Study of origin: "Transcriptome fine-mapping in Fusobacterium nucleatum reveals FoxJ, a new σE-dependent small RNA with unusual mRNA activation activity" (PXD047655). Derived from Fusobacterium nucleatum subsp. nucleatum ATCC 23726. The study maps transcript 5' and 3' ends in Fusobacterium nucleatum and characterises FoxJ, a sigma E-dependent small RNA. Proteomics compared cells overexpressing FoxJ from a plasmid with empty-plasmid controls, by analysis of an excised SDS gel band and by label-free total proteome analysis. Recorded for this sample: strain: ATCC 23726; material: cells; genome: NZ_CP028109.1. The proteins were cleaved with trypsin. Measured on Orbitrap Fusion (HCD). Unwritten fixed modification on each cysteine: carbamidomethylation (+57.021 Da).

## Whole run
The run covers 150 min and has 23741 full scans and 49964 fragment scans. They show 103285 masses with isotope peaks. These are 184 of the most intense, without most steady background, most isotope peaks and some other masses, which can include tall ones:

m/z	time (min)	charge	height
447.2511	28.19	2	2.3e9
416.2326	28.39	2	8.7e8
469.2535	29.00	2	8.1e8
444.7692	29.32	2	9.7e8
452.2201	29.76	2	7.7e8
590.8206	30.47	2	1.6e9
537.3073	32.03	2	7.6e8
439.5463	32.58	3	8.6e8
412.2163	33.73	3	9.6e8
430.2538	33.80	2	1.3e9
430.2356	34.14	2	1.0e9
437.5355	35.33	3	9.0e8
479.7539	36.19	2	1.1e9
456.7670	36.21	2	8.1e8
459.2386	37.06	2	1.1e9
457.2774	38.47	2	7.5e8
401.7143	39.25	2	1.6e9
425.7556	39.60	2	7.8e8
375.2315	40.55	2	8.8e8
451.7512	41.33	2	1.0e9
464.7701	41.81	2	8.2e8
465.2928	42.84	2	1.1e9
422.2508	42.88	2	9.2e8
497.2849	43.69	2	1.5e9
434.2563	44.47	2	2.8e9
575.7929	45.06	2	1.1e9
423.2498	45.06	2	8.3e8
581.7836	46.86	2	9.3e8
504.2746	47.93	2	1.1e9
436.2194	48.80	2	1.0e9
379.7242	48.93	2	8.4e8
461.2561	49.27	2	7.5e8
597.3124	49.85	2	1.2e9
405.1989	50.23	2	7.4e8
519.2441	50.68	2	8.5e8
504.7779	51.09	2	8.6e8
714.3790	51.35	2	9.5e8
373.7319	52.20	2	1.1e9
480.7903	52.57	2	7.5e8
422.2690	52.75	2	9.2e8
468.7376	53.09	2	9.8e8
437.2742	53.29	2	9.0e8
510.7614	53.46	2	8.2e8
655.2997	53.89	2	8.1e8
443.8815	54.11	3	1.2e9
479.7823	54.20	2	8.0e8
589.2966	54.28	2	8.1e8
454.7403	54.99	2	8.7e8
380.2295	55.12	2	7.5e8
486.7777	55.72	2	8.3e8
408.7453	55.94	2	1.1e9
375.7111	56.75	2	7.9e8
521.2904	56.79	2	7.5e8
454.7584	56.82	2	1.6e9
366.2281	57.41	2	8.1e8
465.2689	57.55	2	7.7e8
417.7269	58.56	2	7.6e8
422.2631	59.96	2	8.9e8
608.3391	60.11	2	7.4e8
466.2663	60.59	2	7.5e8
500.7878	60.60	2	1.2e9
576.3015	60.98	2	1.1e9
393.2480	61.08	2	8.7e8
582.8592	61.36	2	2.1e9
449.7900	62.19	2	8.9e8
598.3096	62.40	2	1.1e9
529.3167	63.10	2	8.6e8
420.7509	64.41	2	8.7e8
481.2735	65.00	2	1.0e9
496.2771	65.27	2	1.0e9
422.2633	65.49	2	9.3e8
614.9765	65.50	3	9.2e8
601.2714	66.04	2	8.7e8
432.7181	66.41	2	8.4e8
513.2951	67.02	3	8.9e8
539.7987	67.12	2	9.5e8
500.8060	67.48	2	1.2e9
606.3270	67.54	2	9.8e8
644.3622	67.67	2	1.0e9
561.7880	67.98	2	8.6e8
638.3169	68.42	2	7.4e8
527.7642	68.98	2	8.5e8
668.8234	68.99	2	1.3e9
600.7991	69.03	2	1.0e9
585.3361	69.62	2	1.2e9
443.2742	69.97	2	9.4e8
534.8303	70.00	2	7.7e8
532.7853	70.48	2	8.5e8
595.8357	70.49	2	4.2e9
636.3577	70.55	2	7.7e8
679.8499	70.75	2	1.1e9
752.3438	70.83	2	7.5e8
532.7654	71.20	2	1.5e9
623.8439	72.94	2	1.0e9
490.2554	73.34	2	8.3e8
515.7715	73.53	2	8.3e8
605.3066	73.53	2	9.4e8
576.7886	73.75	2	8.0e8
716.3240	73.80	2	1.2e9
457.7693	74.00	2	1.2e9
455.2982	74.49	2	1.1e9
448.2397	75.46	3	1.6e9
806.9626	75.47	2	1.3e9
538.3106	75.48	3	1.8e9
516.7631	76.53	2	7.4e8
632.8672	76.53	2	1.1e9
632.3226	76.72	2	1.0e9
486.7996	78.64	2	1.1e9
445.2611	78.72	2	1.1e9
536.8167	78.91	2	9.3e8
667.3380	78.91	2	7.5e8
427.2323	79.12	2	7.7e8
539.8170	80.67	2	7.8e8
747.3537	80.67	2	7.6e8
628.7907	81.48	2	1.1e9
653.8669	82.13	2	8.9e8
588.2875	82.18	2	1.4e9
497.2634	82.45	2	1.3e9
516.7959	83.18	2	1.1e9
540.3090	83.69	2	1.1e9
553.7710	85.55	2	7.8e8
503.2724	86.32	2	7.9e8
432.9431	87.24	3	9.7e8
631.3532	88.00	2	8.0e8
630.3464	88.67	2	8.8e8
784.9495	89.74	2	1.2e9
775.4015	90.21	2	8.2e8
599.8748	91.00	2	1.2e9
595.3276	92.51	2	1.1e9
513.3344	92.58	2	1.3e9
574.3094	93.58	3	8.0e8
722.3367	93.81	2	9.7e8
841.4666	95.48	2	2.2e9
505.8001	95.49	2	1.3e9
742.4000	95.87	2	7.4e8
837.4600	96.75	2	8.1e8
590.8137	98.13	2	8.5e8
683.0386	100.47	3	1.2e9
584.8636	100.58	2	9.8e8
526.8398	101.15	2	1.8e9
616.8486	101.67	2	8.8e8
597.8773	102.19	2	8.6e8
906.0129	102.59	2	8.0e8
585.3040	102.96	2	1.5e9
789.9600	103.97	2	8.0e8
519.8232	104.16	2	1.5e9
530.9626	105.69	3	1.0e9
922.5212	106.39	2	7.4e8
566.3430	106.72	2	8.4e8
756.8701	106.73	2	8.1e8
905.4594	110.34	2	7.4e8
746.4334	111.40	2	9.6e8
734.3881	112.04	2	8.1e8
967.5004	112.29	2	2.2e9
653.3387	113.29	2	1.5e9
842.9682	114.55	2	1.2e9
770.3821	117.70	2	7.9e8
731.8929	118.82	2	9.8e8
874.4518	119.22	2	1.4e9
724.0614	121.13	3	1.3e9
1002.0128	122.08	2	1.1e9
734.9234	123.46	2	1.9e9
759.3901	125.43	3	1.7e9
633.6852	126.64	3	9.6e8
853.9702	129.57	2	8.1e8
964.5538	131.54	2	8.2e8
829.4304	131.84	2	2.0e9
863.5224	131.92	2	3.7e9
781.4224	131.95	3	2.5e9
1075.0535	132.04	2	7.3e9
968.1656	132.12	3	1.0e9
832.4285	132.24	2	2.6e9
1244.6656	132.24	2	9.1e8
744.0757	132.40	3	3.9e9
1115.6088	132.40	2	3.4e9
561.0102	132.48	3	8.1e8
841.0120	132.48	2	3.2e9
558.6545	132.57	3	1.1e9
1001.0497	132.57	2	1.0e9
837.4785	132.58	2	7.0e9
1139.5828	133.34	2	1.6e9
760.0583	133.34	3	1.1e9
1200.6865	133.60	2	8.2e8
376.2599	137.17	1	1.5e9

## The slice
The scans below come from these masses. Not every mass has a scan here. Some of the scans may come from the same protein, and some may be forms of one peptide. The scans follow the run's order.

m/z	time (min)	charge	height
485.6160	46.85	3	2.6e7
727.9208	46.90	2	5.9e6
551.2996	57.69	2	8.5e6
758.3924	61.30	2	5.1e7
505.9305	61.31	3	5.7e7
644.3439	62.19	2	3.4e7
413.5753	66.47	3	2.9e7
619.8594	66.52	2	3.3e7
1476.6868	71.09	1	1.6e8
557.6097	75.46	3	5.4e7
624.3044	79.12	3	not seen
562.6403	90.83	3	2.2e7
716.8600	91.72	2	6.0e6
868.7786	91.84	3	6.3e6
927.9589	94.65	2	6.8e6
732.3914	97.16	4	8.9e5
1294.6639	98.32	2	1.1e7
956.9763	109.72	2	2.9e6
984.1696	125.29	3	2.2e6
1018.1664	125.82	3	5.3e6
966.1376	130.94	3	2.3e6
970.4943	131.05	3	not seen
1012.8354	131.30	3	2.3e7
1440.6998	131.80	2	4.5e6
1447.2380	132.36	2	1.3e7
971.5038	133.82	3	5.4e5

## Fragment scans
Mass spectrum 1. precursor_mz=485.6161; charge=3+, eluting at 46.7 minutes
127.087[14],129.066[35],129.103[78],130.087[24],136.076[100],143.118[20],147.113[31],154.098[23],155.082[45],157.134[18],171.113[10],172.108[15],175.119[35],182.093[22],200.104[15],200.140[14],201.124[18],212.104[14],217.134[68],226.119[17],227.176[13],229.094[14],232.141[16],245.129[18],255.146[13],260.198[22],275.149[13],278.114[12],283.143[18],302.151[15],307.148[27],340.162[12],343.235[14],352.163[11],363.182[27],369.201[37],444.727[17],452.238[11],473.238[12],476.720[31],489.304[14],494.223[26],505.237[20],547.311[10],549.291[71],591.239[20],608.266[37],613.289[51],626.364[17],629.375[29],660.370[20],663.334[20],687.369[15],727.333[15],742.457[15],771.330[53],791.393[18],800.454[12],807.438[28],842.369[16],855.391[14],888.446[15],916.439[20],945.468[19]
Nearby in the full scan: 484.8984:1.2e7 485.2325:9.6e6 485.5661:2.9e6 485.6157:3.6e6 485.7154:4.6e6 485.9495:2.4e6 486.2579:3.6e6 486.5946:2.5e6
Explained peaks: 147.113 y1, 260.198 y2, 489.304 y5, 626.364 y6, 129.103 y1-H2O, 130.087 y1-NH3, 343.235 y3-H2O, 201.124 y4-NH3++, 255.146 b3-H2O
Proposed peptide: KSGLGTTAIHAGTLK, probable
Further peaks fit a co-eluting peptide: AGAPFGPGANPM[Oxidation]HGR [z=3] - 129.066 b2, 175.119 y1, 200.104 b3, 232.141 y2, 369.201 y3, 613.289 y5, 727.333 y6, 855.391 y8

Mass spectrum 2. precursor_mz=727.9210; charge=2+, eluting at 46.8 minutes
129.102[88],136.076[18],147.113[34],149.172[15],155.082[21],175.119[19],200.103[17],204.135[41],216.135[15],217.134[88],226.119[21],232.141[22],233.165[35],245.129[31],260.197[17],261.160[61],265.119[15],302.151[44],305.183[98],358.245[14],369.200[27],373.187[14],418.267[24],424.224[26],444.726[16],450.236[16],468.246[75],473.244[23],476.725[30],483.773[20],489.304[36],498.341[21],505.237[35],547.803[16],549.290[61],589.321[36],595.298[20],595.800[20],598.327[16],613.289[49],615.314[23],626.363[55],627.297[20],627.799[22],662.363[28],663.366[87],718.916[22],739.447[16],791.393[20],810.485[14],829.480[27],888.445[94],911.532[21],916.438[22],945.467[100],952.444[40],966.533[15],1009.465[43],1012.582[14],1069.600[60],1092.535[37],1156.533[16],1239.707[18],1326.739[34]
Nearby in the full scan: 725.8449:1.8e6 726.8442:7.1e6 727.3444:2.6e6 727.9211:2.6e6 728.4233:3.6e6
The same neutral mass as scan 1, in a different charge state and at about the same time. Shared peaks include that scan's y1, y2, y5 and y6.
Explained peaks: 147.113 y1, 260.197 y2, 418.267 y4, 489.304 y5, 626.363 y6, 739.447 y7, 810.485 y8, 911.532 y9, 1012.582 y10, 1069.600 y11, 1239.707 y13, 1326.739 y14, 216.135 b2, 829.480 b9, 966.533 b10, 483.773 b10++, 547.803 b12++, 598.327 b13++, 129.102 y1-H2O, 589.321 b13-H2O++, 718.916 precursor-H2O++
Proposed peptide: KSGLGTTAIHAGTLK, secure
Further peaks fit a co-eluting peptide: AGAPFGPGANPM[Oxidation]HGR [z=2] - 175.119 y1, 200.103 b3, 232.141 y2, 369.200 y3, 613.289 y5, 952.444 y9, 1009.465 y10, 1156.533 y11

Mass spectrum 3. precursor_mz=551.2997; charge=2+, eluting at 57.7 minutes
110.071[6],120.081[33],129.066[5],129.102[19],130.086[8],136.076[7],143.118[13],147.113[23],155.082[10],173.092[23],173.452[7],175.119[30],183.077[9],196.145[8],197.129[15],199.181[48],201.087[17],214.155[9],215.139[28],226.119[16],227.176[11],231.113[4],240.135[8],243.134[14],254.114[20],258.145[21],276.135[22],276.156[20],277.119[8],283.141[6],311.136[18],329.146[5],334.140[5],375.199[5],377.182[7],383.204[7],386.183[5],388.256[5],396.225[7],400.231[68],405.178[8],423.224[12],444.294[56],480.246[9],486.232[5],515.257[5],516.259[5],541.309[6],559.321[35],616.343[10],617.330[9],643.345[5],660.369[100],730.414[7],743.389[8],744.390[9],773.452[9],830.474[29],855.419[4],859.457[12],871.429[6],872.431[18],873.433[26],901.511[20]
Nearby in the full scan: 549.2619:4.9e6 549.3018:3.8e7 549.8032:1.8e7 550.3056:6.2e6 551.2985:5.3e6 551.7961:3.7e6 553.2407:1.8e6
Explained peaks: 175.119 y1, 444.294 y4, 559.321 y5, 660.369 y6, 773.452 y7, 830.474 y8, 901.511 y9, 201.087 b2, 329.146 b4, 541.309 y5-H2O, 643.345 y6-NH3, 183.077 b2-H2O, 254.114 b3-H2O, 311.136 b4-H2O, 173.092 a2
Proposed peptide: EAAGITDGLVR, secure

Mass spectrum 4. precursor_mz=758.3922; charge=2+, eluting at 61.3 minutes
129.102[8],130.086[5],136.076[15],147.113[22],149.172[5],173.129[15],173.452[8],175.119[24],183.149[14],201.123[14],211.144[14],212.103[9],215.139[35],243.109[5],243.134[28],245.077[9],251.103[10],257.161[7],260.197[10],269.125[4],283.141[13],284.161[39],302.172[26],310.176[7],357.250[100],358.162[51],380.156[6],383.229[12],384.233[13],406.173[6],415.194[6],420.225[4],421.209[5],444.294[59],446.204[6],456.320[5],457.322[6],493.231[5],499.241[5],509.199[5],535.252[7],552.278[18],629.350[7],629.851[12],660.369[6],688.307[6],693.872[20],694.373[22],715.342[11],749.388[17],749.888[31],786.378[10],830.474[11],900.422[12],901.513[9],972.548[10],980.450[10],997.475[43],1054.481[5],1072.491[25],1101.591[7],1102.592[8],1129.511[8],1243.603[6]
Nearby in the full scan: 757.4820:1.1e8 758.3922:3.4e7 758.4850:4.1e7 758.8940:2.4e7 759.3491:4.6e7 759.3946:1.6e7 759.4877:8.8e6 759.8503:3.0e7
Relative to scan 3, this peptide measures about 414.18 Da heavier. The peaks in common include scan 3's y1, y4, y6, y8 and y9.
Explained peaks: 175.119 y1, 444.294 y4, 660.369 y6, 830.474 y8, 901.513 y9, 972.548 y10, 1101.591 y11, 629.350 y12++, 693.872 y13++, 415.194 b3, 1072.491 b10, 1129.511 b11, 257.161 y2-NH3, 1054.481 b10-H2O, 749.388 precursor-H2O++, 694.373 y13++ isotope, 1102.592 y11 isotope
Proposed peptide: EEREAAGITDGLVR, secure
Further peaks fit a co-eluting peptide: IEDYPNAYNQYK [z=2] - 147.113 y1, 243.134 b2, 310.176 y2, 358.162 b3, 552.278 y4, 715.342 y5, 786.378 y6, 900.422 y7, 997.475 y8

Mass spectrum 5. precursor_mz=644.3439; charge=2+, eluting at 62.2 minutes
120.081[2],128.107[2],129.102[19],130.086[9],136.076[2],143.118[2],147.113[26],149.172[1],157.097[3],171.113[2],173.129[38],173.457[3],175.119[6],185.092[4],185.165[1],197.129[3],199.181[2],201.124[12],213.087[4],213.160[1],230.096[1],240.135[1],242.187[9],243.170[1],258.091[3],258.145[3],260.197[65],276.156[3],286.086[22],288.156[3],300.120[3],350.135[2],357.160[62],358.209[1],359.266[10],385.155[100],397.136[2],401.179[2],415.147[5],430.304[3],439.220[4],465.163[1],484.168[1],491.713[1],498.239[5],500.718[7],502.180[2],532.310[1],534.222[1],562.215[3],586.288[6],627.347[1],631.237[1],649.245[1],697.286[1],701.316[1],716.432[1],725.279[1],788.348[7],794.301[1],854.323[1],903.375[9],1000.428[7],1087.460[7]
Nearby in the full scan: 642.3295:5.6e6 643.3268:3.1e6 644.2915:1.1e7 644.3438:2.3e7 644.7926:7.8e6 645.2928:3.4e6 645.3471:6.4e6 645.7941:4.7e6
Explained peaks: nothing assigned
Proposed peptide: no peptide assigned

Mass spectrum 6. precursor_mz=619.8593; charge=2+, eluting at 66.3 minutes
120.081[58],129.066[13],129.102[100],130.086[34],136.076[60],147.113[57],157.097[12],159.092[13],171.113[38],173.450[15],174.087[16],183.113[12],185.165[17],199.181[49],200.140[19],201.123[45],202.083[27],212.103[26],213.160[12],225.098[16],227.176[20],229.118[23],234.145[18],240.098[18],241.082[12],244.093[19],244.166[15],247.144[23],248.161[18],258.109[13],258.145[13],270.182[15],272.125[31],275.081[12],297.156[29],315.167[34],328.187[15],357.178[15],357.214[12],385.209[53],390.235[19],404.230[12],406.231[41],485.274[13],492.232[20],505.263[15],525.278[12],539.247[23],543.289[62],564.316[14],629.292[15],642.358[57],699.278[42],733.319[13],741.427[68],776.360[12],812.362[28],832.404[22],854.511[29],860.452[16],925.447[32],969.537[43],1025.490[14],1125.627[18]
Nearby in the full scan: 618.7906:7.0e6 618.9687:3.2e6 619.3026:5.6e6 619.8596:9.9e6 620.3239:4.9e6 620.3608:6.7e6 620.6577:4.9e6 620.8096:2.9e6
Explained peaks: 147.113 y1, 248.161 y2, 406.231 y4, 543.289 y5, 642.358 y6, 741.427 y7, 854.511 y8, 969.537 y9, 485.274 y9++, 1125.627 y11, 171.113 b2, 270.182 b3, 385.209 b4, 129.102 y1-H2O, 130.086 y1-NH3, 525.278 y5-H2O, 357.214 a4, 272.125 int(GVD), 328.187 int(VDI)
Proposed peptide: LGVDIVVHSATK, secure
Further peaks fit a co-eluting peptide: NSILICGGYDK [z=2] - 202.083 b2, 315.167 b3, 539.247 y5, 699.278 y6, 812.362 y7, 925.447 y8

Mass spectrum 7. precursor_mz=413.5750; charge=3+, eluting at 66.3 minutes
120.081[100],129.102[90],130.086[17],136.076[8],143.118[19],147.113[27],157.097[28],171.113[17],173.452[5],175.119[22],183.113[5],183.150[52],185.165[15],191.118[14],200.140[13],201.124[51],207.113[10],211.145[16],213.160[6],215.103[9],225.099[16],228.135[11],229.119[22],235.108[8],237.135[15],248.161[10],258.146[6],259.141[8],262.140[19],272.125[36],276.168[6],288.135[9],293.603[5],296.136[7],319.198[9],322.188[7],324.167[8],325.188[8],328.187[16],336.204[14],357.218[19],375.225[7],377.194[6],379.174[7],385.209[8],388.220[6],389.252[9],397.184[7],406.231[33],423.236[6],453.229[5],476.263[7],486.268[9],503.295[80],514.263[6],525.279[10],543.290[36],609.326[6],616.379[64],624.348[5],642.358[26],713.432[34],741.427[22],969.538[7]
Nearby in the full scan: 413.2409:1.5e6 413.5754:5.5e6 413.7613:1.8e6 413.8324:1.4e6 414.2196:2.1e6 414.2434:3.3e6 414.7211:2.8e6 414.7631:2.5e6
The same neutral mass as scan 6, at another charge and at about the same time. Shared peaks include scan 6's b4, y1, y2, y4, y5, y6, y7 and y9.
Explained peaks: 147.113 y1, 248.161 y2, 319.198 y3, 406.231 y4, 543.290 y5, 642.358 y6, 741.427 y7, 969.538 y9, 171.113 b2, 385.209 b4, 129.102 y1-H2O, 130.086 y1-NH3, 388.220 y4-H2O, 525.279 y5-H2O, 624.348 y6-H2O, 476.263 y9-H2O++, 143.118 a2, 272.125 int(GVD), 296.136 int(HSA), 324.167 int(VHS), 328.187 int(VDI), 336.204 int(VVH), 397.184 int(HSAT), 423.236 int(VVHS)
Proposed peptide: LGVDIVVHSATK, secure
Further peaks fit a co-eluting peptide: LPINITR [z=2] - 175.119 y1, 211.145 b2, 276.168 y2, 389.252 y3, 503.295 y4, 616.379 y5, 713.432 y6

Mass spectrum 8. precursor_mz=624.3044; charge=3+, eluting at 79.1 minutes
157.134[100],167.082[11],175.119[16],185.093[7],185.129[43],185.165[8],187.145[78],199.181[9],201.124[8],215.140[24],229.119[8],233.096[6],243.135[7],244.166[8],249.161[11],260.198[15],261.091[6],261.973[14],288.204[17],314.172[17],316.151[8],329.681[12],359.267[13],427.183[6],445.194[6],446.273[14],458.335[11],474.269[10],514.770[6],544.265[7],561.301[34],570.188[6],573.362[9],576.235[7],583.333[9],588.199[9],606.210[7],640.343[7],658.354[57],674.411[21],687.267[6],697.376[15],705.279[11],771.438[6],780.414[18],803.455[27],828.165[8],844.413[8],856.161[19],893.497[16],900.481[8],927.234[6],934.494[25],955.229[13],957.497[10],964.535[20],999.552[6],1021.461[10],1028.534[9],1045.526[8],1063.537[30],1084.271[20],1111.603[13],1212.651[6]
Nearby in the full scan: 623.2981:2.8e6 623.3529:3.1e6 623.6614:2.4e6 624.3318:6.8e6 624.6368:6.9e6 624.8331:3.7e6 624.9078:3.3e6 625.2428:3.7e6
Explained peaks: 175.119 y1, 446.273 y4, 583.333 y5, 697.376 y6, 844.413 y7, 957.497 y8, 1028.534 y9, 514.770 y9++, 215.140 b2, 780.414 y7-CH4SO, 893.497 y8-CH4SO, 964.535 y9-CH4SO, 1111.603 y10-CH4SO, 1212.651 y11-CH4SO, 187.145 a2
Proposed peptide: TLYGCTFALM[Oxidation]NHGLTR, secure
Further peaks fit a co-eluting peptide: AIEMETDVVIK [z=2] - 185.129 b2, 260.198 y2, 314.172 b3, 359.267 y3, 458.335 y4, 573.362 y5, 674.411 y6, 803.455 y7, 934.494 y8, 1063.537 y9

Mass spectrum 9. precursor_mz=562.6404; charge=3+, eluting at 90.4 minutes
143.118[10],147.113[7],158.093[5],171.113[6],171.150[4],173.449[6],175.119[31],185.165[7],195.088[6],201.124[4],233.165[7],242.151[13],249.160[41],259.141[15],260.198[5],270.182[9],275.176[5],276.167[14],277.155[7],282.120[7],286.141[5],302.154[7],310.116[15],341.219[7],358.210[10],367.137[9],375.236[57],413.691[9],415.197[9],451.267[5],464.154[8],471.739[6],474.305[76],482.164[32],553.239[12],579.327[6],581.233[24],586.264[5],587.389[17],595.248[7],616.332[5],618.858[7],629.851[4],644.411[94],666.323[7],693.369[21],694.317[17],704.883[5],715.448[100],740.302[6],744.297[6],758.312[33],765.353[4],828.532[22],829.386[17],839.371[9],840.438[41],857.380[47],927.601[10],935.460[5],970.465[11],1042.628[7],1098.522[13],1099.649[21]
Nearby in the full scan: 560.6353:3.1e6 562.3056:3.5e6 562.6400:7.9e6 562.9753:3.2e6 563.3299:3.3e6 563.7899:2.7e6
Explained peaks: 175.119 y1, 276.167 y2, 375.236 y3, 474.305 y4, 587.389 y5, 644.411 y6, 715.448 y7, 828.532 y8, 927.601 y9, 1042.628 y10, 1099.649 y11, 618.858 y12++, 704.883 y14++, 277.155 b2, 586.264 b5, 758.312 b7, 857.380 b8, 970.465 b9, 1098.522 b11, 158.093 y1-NH3, 358.210 y3-NH3, 740.302 b7-H2O, 839.371 b8-H2O, 249.160 a2, 829.386 a8, 143.118 int(GL-CO), 171.113 int(GL), 195.088 int(GH), 201.124 int(VT), 242.151 int(IAG), 270.182 int(GLV), 286.141 int(LN[Deamidated]G), 310.116 int(N[Deamidated]GH), 341.219 int(VIAG), 367.137 int(N[Deamidated]GHG)
Proposed peptide: YLN[Deamidated]GHGDVIAGLVVTR via the M+1 peak, probable

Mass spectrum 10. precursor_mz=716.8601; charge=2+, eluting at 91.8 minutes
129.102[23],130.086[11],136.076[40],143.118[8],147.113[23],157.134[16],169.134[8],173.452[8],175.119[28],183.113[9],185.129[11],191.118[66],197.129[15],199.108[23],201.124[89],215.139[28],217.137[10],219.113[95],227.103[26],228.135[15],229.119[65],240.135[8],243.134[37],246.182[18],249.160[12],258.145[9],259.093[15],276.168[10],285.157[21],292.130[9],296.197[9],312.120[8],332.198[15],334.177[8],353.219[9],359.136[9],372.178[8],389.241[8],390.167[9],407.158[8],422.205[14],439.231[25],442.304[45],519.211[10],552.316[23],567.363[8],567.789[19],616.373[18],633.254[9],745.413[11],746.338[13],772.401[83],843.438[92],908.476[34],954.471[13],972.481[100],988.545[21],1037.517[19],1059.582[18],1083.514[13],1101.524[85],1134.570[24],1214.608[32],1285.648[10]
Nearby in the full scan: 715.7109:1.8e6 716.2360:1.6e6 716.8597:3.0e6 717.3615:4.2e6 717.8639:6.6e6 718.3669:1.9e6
Explained peaks: 175.119 y1, 276.168 y2, 439.231 y3, 552.316 y4, 772.401 y6, 843.438 y7, 972.481 y8, 1101.524 y9, 1214.608 y10, 1285.648 y11, 219.113 b2, 332.198 b3, 422.205 y3-NH3, 954.471 y8-H2O, 1083.514 y9-H2O, 191.118 a2, 157.134 int(AL-CO), 185.129 int(AL), 215.139 int(LE-CO), 243.134 int(LE), 259.093 int(EE), 292.130 int(AGY), 334.177 int(GYI), 372.178 int(LEE), 136.076 imm. Y
Proposed peptide: FALEEAGYIYTR, secure

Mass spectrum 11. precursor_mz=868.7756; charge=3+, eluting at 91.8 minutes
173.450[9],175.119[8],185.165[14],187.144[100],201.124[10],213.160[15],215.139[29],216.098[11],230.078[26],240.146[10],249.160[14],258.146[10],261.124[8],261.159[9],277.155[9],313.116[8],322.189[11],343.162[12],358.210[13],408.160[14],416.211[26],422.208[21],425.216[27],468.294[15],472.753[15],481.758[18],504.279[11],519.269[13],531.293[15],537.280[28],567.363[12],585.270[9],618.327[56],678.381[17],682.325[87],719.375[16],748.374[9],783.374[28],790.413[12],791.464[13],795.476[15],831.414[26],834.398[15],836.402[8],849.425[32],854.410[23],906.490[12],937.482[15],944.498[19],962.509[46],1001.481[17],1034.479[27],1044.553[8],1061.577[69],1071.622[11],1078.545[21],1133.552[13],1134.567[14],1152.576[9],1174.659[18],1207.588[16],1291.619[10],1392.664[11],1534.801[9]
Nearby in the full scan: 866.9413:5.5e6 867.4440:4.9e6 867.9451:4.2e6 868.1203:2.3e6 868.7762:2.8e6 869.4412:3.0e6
Explained peaks: 422.208 y3, 585.270 y4, 682.325 y5, 783.374 y6, 854.410 y7, 1001.481 y8, 322.189 b3, 537.280 b5, 748.374 b7, 849.425 b8, 425.216 b8++, 962.509 b9, 481.758 b9++, 1061.577 b10, 531.293 b10++, 1174.659 b11, 258.146 y2-NH3, 358.210 y3-CH4SO, 618.327 y5-CH4SO, 719.375 y6-CH4SO, 790.413 y7-CH4SO, 836.402 y7-H2O, 937.482 y8-CH4SO, 1152.576 y10-CH4SO, 1133.552 y20-NH3++, 519.269 b5-H2O, 831.414 b8-H2O, 416.211 b8-H2O++, 944.498 b9-H2O, 472.753 b9-H2O++, 1044.553 b10-NH3, 185.165 int(LV-CO), 187.144 int(TL-CO), 213.160 int(LV), 215.139 int(TL), 216.098 int(TN), 230.078 int(DN), 261.124 int(PY), 408.160 int(PYM[Oxidation])
Proposed peptide: IAHTNPNTLVIVDNTFATPYM[Oxidation]QK, favoured; else LAHTNPNTLVIVDNTFATPYM[Oxidation]QK, outside chance
I/L variants: identical fragment masses.

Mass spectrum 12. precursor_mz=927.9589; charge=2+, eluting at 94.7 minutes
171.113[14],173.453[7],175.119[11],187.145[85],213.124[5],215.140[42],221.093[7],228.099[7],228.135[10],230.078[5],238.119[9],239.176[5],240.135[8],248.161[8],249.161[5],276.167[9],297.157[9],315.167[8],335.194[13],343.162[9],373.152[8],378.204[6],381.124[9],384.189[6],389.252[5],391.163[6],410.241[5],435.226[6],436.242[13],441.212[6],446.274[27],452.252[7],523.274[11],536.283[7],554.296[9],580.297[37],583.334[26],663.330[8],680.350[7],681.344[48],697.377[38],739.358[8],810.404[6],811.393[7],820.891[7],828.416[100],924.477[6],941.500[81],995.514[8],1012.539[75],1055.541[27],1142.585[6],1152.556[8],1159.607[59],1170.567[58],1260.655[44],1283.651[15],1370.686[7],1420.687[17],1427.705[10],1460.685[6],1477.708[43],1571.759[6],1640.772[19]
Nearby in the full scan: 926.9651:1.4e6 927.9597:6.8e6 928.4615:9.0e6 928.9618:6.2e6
Compared with scan 8, the neutral mass is about 15.99 Da lighter. Recurring here: that scan's b2, y1, y4, y5 and y6. Moved by the same mass: scan 8's y7 to 828.416, y8 to 941.500, y9 to 1012.539.
Explained peaks: 175.119 y1, 276.167 y2, 389.252 y3, 446.274 y4, 583.334 y5, 697.377 y6, 828.416 y7, 941.500 y8, 1012.539 y9, 1159.607 y10, 1260.655 y11, 1420.687 y12, 1477.708 y13, 739.358 y13++, 1640.772 y14, 820.891 y14++, 215.140 b2, 378.204 b3, 435.226 b4, 680.350 y6-NH3, 810.404 y7-H2O, 811.393 y7-NH3, 924.477 y8-NH3, 995.514 y9-NH3, 1142.585 y10-NH3, 1460.685 y13-NH3, 187.145 a2, 171.113 int(GL), 221.093 int(YG), 381.124 int(YGC)
Proposed peptide: TLYGCTFALMNHGLTR, probable

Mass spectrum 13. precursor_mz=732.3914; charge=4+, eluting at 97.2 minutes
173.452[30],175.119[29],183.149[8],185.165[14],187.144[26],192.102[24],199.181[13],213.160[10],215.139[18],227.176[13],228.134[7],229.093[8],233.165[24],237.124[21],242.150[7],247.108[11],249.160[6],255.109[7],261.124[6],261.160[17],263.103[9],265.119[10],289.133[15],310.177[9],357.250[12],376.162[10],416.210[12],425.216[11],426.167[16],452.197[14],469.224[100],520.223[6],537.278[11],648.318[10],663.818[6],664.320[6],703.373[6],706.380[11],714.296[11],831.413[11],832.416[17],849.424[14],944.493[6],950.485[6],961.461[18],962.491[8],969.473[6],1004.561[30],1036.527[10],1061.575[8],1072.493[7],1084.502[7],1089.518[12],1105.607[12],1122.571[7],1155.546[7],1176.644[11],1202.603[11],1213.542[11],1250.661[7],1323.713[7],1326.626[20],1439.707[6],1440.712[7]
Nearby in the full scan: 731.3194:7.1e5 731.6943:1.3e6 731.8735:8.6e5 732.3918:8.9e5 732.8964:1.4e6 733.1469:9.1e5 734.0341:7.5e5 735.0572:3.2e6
Explained peaks: 357.250 y3, 1004.561 y8, 1105.607 y9, 1176.644 y10, 1323.713 y11, 537.278 b5, 849.424 b8, 425.216 b8++, 1061.575 b10, 831.413 b8-H2O, 416.210 b8-H2O++, 944.493 b9-H2O
Proposed peptide: IAHTNPNTLVIVDNTFATPYMQKPLK, uncertain; else LAHTNPNTLVIVDNTFATPYMQKPLK, uncertain
I/L variants: identical fragment masses.
Further peaks fit a co-eluting peptide: FLLQEEVNDLSR [z=2] - 175.119 y1, 261.160 b2, 703.373 y6, 832.416 y7, 961.461 y8, 1089.518 y9, 1202.603 y10

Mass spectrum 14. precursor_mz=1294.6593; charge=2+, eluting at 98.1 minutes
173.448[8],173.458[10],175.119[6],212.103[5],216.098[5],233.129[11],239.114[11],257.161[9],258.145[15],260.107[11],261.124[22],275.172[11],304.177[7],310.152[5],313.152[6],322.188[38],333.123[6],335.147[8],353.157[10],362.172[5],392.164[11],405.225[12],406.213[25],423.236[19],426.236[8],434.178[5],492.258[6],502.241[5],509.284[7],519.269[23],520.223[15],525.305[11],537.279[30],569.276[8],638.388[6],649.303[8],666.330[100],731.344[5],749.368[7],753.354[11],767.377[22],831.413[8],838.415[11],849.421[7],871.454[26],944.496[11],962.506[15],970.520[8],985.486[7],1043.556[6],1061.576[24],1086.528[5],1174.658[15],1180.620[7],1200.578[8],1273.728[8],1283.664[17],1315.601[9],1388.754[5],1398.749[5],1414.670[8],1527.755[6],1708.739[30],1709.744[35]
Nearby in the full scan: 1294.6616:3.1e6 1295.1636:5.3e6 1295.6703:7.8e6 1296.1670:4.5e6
Explained peaks: 275.172 y2, 406.213 y3, 569.276 y4, 666.330 y5, 767.377 y6, 838.415 y7, 985.486 y8, 1086.528 y9, 1200.578 y10, 1315.601 y11, 1414.670 y12, 1527.755 y13, 322.188 b3, 423.236 b4, 537.279 b5, 849.421 b8, 962.506 b9, 1061.576 b10, 1174.658 b11, 1273.728 b12, 1388.754 b13, 257.161 y2-H2O, 258.145 y2-NH3, 649.303 y5-NH3, 749.368 y6-H2O, 304.177 b3-H2O, 405.225 b4-H2O, 519.269 b5-H2O, 731.344 b7-NH3, 831.413 b8-H2O, 944.496 b9-H2O, 1043.556 b10-H2O, 509.284 a5, 212.103 int(NP), 216.098 int(TN), 233.129 int(PY-CO), 239.114 int(HT), 260.107 int(MQ), 261.124 int(PY), 310.152 int(AHT), 313.152 int(TNP), 335.147 int(HTN-H2O), 353.157 int(HTN), 362.172 int(TPY), 392.164 int(PYM), 426.236 int(PNTL), 520.223 int(PYMQ), 525.305 int(PNTLV), 638.388 int(PNTLVI)
Proposed peptide: IAHTNPNTLVIVDNTFATPYMQK, favoured; else LAHTNPNTLVIVDNTFATPYMQK, outside chance
I/L variants: identical fragment masses.

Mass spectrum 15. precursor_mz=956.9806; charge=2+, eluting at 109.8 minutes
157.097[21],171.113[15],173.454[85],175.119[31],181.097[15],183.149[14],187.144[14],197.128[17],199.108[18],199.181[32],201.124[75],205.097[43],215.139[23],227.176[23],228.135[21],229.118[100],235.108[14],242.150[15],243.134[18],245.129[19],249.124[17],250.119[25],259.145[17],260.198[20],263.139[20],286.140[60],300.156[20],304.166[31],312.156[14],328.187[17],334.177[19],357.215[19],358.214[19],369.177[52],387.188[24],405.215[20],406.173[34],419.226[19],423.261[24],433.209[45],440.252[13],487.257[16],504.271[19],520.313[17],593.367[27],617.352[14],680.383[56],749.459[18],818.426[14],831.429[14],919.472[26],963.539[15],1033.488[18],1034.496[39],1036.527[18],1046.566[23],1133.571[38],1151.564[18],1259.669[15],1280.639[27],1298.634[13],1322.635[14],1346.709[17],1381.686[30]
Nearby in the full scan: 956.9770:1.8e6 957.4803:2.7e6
Explained peaks: 504.271 y4, 617.352 y5, 818.426 y7, 919.472 y8, 1034.496 y9, 1133.571 y10, 1280.639 y11, 1381.686 y12, 205.097 b2, 304.166 b3, 433.209 b4, 357.215 y3-H2O, 405.215 a4, 286.140 int(GVE), 328.187 int(VEV)
Proposed peptide: FGVEVTFVDTSNLEEVK, secure

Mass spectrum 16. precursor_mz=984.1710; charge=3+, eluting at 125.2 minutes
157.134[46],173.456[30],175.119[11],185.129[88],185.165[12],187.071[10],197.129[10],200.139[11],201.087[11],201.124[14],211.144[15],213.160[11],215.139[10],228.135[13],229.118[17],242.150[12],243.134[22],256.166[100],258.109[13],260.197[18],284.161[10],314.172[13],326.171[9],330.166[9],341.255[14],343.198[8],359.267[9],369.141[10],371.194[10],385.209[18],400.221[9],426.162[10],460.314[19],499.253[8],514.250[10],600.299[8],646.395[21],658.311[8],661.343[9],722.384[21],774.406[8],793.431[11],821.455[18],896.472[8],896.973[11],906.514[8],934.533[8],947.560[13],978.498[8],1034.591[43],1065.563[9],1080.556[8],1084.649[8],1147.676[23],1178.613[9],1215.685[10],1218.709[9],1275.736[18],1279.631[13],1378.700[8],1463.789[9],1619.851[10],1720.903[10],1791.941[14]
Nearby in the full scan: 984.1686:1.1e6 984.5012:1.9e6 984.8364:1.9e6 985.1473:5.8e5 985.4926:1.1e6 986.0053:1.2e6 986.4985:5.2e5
Explained peaks: nothing assigned
Proposed peptide: unassigned

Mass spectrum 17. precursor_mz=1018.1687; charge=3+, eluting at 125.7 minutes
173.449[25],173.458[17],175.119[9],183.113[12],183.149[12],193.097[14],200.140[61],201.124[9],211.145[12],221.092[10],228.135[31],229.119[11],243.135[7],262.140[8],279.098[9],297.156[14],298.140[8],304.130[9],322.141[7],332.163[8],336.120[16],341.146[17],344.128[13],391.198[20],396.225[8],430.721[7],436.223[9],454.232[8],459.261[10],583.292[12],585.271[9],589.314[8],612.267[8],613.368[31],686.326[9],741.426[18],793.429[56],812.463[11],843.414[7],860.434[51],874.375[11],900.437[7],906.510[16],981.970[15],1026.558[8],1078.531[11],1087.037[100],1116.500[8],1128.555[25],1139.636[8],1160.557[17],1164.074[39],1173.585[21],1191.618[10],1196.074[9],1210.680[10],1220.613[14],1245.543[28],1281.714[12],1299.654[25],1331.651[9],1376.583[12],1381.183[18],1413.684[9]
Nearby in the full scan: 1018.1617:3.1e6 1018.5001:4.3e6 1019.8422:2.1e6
Explained peaks: 175.119 y1, 860.434 y8, 430.721 y8++, 900.437 y16++, 981.970 y17++, 1087.037 y19++, 1160.557 y20++, 1196.074 y21++, 1331.651 y24++, 228.135 b2, 391.198 b3, 843.414 y8-NH3, 1078.531 y19-NH3++, 1128.555 y20-CH4SO++, 1164.074 y21-CH4SO++, 1299.654 y24-CH4SO++, 1026.558 b10-CH4SO, 200.140 a2, 304.130 int(YGT-H2O), 322.141 int(YGT), 332.163 int(LAM[Oxidation])
Proposed peptide: NLYGTLAM[Oxidation]PIYQTSTFIFDSAEQGGRR, probable

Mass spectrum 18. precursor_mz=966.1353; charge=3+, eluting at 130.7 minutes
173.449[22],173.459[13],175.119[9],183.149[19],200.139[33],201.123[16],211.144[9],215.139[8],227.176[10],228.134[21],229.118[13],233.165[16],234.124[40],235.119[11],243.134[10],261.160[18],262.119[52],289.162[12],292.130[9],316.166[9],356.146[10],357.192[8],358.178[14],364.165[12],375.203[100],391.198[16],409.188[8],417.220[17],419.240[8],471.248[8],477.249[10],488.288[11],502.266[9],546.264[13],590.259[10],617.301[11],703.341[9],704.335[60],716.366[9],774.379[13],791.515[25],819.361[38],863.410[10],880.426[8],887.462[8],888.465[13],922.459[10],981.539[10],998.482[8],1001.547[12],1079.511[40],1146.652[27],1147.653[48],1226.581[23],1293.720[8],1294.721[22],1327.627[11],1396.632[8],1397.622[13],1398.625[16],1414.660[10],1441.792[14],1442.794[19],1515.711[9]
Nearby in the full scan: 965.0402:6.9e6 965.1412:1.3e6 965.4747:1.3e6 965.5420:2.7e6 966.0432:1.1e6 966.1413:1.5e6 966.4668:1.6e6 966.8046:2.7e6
Against scan 17, the neutral mass is about 156.10 Da lighter. Recurring here: that scan's b2, b3 and y1. Shifted by that mass: that scan's y8 to 704.335 (y7 here).
Explained peaks: 175.119 y1, 289.162 y3, 417.220 y4, 546.264 y5, 617.301 y6, 704.335 y7, 819.361 y8, 1079.511 y10, 1226.581 y11, 1327.627 y12, 1414.660 y13, 1515.711 y14, 228.134 b2, 391.198 b3, 880.426 b8, 716.366 b7-NH3, 200.139 a2, 358.178 int(M[Oxidation]PI), 502.266 int(PIYQ)
Proposed peptide: NLYGTLAM[Oxidation]PIYQTSTFIFDSAEQGGR, secure
Further peaks fit a co-eluting peptide: NFLLFFPEEPHLALLK [z=2] - 262.119 b2, 375.203 b3, 488.288 b4, 791.515 y7, 1146.652 y10, 1293.720 y11

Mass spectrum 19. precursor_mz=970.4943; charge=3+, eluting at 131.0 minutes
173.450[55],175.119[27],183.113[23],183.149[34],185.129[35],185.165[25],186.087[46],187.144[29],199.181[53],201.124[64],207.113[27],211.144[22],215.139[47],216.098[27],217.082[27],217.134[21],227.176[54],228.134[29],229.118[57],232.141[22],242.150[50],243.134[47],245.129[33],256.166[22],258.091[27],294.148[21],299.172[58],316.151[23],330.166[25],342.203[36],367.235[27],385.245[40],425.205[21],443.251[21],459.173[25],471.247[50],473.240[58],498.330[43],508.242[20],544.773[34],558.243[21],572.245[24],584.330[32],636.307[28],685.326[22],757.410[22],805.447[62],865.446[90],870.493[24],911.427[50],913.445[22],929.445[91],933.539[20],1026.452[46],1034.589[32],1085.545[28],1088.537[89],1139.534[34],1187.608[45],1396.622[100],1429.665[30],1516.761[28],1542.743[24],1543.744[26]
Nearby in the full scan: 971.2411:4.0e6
Explained peaks: 1034.589 y9, 185.129 b2, 256.166 b3
Proposed peptide: IAALEEGEAGIAMSSGM[Oxidation]GAISSTLWTVLK, outside chance; else IAALEEGEAGIAM[Oxidation]SSGMGAISSTLWTVLK, outside chance
Positional isomers that this scan does not fully resolve.

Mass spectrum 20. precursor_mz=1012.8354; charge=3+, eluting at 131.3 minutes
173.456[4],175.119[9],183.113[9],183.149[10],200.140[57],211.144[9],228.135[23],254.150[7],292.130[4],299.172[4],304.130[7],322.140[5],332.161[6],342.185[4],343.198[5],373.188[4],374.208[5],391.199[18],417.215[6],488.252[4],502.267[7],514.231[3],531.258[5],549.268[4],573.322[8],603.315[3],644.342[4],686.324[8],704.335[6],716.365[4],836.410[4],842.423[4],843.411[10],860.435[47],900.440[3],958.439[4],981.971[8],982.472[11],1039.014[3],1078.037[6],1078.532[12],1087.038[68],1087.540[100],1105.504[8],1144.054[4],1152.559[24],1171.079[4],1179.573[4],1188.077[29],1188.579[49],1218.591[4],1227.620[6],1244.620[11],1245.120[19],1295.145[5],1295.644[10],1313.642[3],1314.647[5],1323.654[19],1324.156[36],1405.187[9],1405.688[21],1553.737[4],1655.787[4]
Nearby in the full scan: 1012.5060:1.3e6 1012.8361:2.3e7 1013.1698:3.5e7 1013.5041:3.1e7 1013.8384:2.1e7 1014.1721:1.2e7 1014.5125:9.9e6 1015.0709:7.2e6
Against scan 17, this peptide measures about 16.00 Da lighter. Shared peaks include scan 17's b2, b3, y1, y8, y16++, y17++ and y19++. Shifted by that mass, divided by the ion's charge: that scan's y20++ to 1152.559, y21++ to 1188.077, y24++ to 1323.654.
Explained peaks: 175.119 y1, 573.322 y5, 860.435 y8, 836.410 y15++, 900.440 y16++, 981.971 y17++, 1087.038 y19++, 1152.559 y20++, 1188.077 y21++, 1244.620 y22++, 1295.145 y23++, 1323.654 y24++, 1405.187 y25++, 228.135 b2, 391.199 b3, 549.268 b5, 842.423 y8-H2O, 843.411 y8-NH3, 958.439 y9-NH3, 1105.504 y10-NH3, 1218.591 y11-NH3, 1078.037 y19-H2O++, 1078.532 y19-NH3++, 1144.054 y20-NH3++, 1179.573 y21-NH3++, 1314.647 y24-H2O++, 373.188 b3-H2O, 531.258 b5-H2O, 644.342 b6-H2O, 716.365 b7-NH3, 200.140 a2, 183.149 int(PI-CO), 211.144 int(PI), 292.130 int(YQ), 304.130 int(YGT-H2O), 322.140 int(YGT), 342.185 int(MPI), 343.198 int(GTLA), 374.208 int(PIY), 417.215 int(TLAM), 502.267 int(PIYQ), 603.315 int(PIYQT), 982.472 y17++ isotope, 1087.540 y19++ isotope, 1188.579 y21++ isotope, 1245.120 y22++ isotope, 1295.644 y23++ isotope, 1324.156 y24++ isotope, 1405.688 y25++ isotope
Proposed peptide: NLYGTLAMPIYQTSTFIFDSAEQGGRR, secure

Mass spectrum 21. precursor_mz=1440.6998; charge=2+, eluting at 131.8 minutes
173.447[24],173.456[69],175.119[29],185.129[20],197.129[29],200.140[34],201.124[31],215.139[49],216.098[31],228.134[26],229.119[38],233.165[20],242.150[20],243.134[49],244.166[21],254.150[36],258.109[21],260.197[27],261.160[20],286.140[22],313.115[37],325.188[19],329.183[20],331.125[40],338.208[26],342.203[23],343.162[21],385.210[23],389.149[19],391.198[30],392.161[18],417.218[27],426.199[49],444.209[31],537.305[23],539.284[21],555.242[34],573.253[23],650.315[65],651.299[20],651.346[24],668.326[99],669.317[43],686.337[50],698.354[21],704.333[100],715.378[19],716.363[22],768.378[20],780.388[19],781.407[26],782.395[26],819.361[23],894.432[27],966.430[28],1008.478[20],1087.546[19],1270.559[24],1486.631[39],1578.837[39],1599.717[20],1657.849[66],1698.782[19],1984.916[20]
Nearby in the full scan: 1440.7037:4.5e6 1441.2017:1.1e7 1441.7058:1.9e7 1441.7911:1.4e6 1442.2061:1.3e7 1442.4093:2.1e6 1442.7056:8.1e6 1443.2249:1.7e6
Compared with scan 18, the neutral mass is about 16.00 Da lighter. Shared peaks include scan 18's b2, b3, y1, y4, y7 and y8.
Explained peaks: 175.119 y1, 417.218 y4, 704.333 y7, 819.361 y8, 966.430 y9, 228.134 b2, 391.198 b3, 715.378 b7-H2O, 716.363 b7-NH3, 200.140 a2
Proposed peptide: NLYGTLAMPIYQTSTFIFDSAEQGGR, probable

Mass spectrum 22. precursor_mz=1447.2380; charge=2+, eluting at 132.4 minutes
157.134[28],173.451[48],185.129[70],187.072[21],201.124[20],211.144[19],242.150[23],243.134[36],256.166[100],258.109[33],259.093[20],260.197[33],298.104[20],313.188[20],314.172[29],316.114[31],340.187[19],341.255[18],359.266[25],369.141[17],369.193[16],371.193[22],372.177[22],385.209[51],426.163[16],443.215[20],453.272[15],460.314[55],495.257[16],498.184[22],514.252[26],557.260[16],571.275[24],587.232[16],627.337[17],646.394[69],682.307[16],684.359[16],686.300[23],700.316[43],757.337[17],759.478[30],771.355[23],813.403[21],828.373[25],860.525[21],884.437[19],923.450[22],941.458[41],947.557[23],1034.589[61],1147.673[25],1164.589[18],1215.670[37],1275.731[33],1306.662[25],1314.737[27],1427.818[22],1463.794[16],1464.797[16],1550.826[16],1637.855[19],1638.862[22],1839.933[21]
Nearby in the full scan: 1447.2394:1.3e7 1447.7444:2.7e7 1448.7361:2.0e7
Explained peaks: 260.197 y2, 359.266 y3, 460.314 y4, 646.394 y5, 759.478 y6, 860.525 y7, 947.557 y8, 1034.589 y9, 1147.673 y10, 1275.731 y12, 1463.794 y14, 1550.826 y15, 1637.855 y16, 1839.933 y18, 185.129 b2, 256.166 b3, 627.337 b6, 684.359 b7, 813.403 b8, 884.437 b9, 941.458 b10, 341.255 y3-H2O, 923.450 b10-H2O, 157.134 a2, 187.072 int(EG), 201.124 int(IS), 242.150 int(AGI), 243.134 int(LE), 258.109 int(GEA), 259.093 int(EE), 298.104 int(EEG-H2O), 313.188 int(AGIA), 314.172 int(ALE), 316.114 int(EEG), 371.193 int(EAGI), 372.177 int(LEE), 385.209 int(AALE), 443.215 int(ALEE), 1464.797 y14 isotope, 1638.862 y16 isotope
Proposed peptide: IAALEEGEAGIAMSSGMGAISSTLWTVLK, secure

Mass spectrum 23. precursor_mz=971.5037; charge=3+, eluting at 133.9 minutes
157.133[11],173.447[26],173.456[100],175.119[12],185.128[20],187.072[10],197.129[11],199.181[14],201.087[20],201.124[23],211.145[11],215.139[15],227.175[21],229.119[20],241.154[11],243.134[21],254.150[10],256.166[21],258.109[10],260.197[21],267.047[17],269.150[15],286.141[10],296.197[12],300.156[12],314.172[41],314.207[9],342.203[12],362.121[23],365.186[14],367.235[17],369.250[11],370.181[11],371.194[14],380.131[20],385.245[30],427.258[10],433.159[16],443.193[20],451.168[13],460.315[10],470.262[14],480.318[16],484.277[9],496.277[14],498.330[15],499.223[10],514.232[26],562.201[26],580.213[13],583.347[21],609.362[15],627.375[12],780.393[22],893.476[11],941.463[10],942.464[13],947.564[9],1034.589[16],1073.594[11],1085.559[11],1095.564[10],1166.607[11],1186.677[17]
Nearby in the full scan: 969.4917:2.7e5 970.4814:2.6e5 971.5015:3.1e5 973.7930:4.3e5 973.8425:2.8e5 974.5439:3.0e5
Explained peaks: 260.197 y2, 460.315 y4, 947.564 y8, 1034.589 y9, 185.128 b2, 256.166 b3, 369.250 b4, 941.463 b10, 157.133 a2, 942.464 b10 isotope
Proposed peptide: IAALEEGEAGIAMSSGM[Oxidation]GAISSTLWTVLK via the M+3 peak, uncertain; else IAALEEGEAGIAM[Oxidation]SSGMGAISSTLWTVLK via the M+3 peak, uncertain
Positional isomers that this scan does not fully resolve.

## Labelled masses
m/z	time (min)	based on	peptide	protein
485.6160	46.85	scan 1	KSGLGTTAIHAGTLK	FN1419
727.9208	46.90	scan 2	KSGLGTTAIHAGTLK	FN1419
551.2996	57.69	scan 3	EAAGITDGLVR	a variant or close relative of FN1419
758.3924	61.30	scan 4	EEREAAGITDGLVR	a variant or close relative of FN1419
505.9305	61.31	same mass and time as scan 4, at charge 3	EEREAAGITDGLVR	a variant or close relative of FN1419
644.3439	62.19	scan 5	no label	-
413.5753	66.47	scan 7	LGVDIVVHSATK	FN1419
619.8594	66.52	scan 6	LGVDIVVHSATK	FN1419
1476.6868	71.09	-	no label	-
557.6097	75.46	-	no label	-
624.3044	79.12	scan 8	TLYGCTFALM[Oxidation]NHGLTR	FN1419
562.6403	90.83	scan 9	YLN[Deamidated]GHGDVIAGLVVTR via the M+1 peak	FN1419
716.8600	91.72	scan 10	FALEEAGYIYTR	FN1419
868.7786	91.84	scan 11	IAHTNPNTLVIVDNTFATPYM[Oxidation]QK (I or L uncertain)	FN1419
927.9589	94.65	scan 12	TLYGCTFALMNHGLTR	FN1419
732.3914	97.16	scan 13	IAHTNPNTLVIVDNTFATPYMQKPLK (I or L uncertain)	FN1419
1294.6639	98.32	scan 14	IAHTNPNTLVIVDNTFATPYMQK (I or L uncertain)	FN1419
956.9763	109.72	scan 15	FGVEVTFVDTSNLEEVK	FN1419
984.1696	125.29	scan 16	no label	-
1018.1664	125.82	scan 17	NLYGTLAM[Oxidation]PIYQTSTFIFDSAEQGGRR	FN1419
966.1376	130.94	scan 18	NLYGTLAM[Oxidation]PIYQTSTFIFDSAEQGGR	FN1419
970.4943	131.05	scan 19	IAALEEGEAGIAMSSGM[Oxidation]GAISSTLWTVLK (only a guess)	FN1419, if the peptide is right
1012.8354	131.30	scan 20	NLYGTLAMPIYQTSTFIFDSAEQGGRR	FN1419
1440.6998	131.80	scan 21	NLYGTLAMPIYQTSTFIFDSAEQGGR	FN1419
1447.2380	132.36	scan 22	IAALEEGEAGIAMSSGMGAISSTLWTVLK	FN1419
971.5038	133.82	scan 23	IAALEEGEAGIAMSSGM[Oxidation]GAISSTLWTVLK via the M+3 peak (site uncertain)	FN1419

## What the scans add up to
- Scans 1, 2, 3, 4, 6, 7, 8, 9, 10, 11, 12, 13, 14, 15, 17, 18, 20, 21, 22 and 23: 13 peptides of L-methionine gamma-lyase (FN1419, Q8RDT4) or of its close relatives. Scan 19 may belong here too.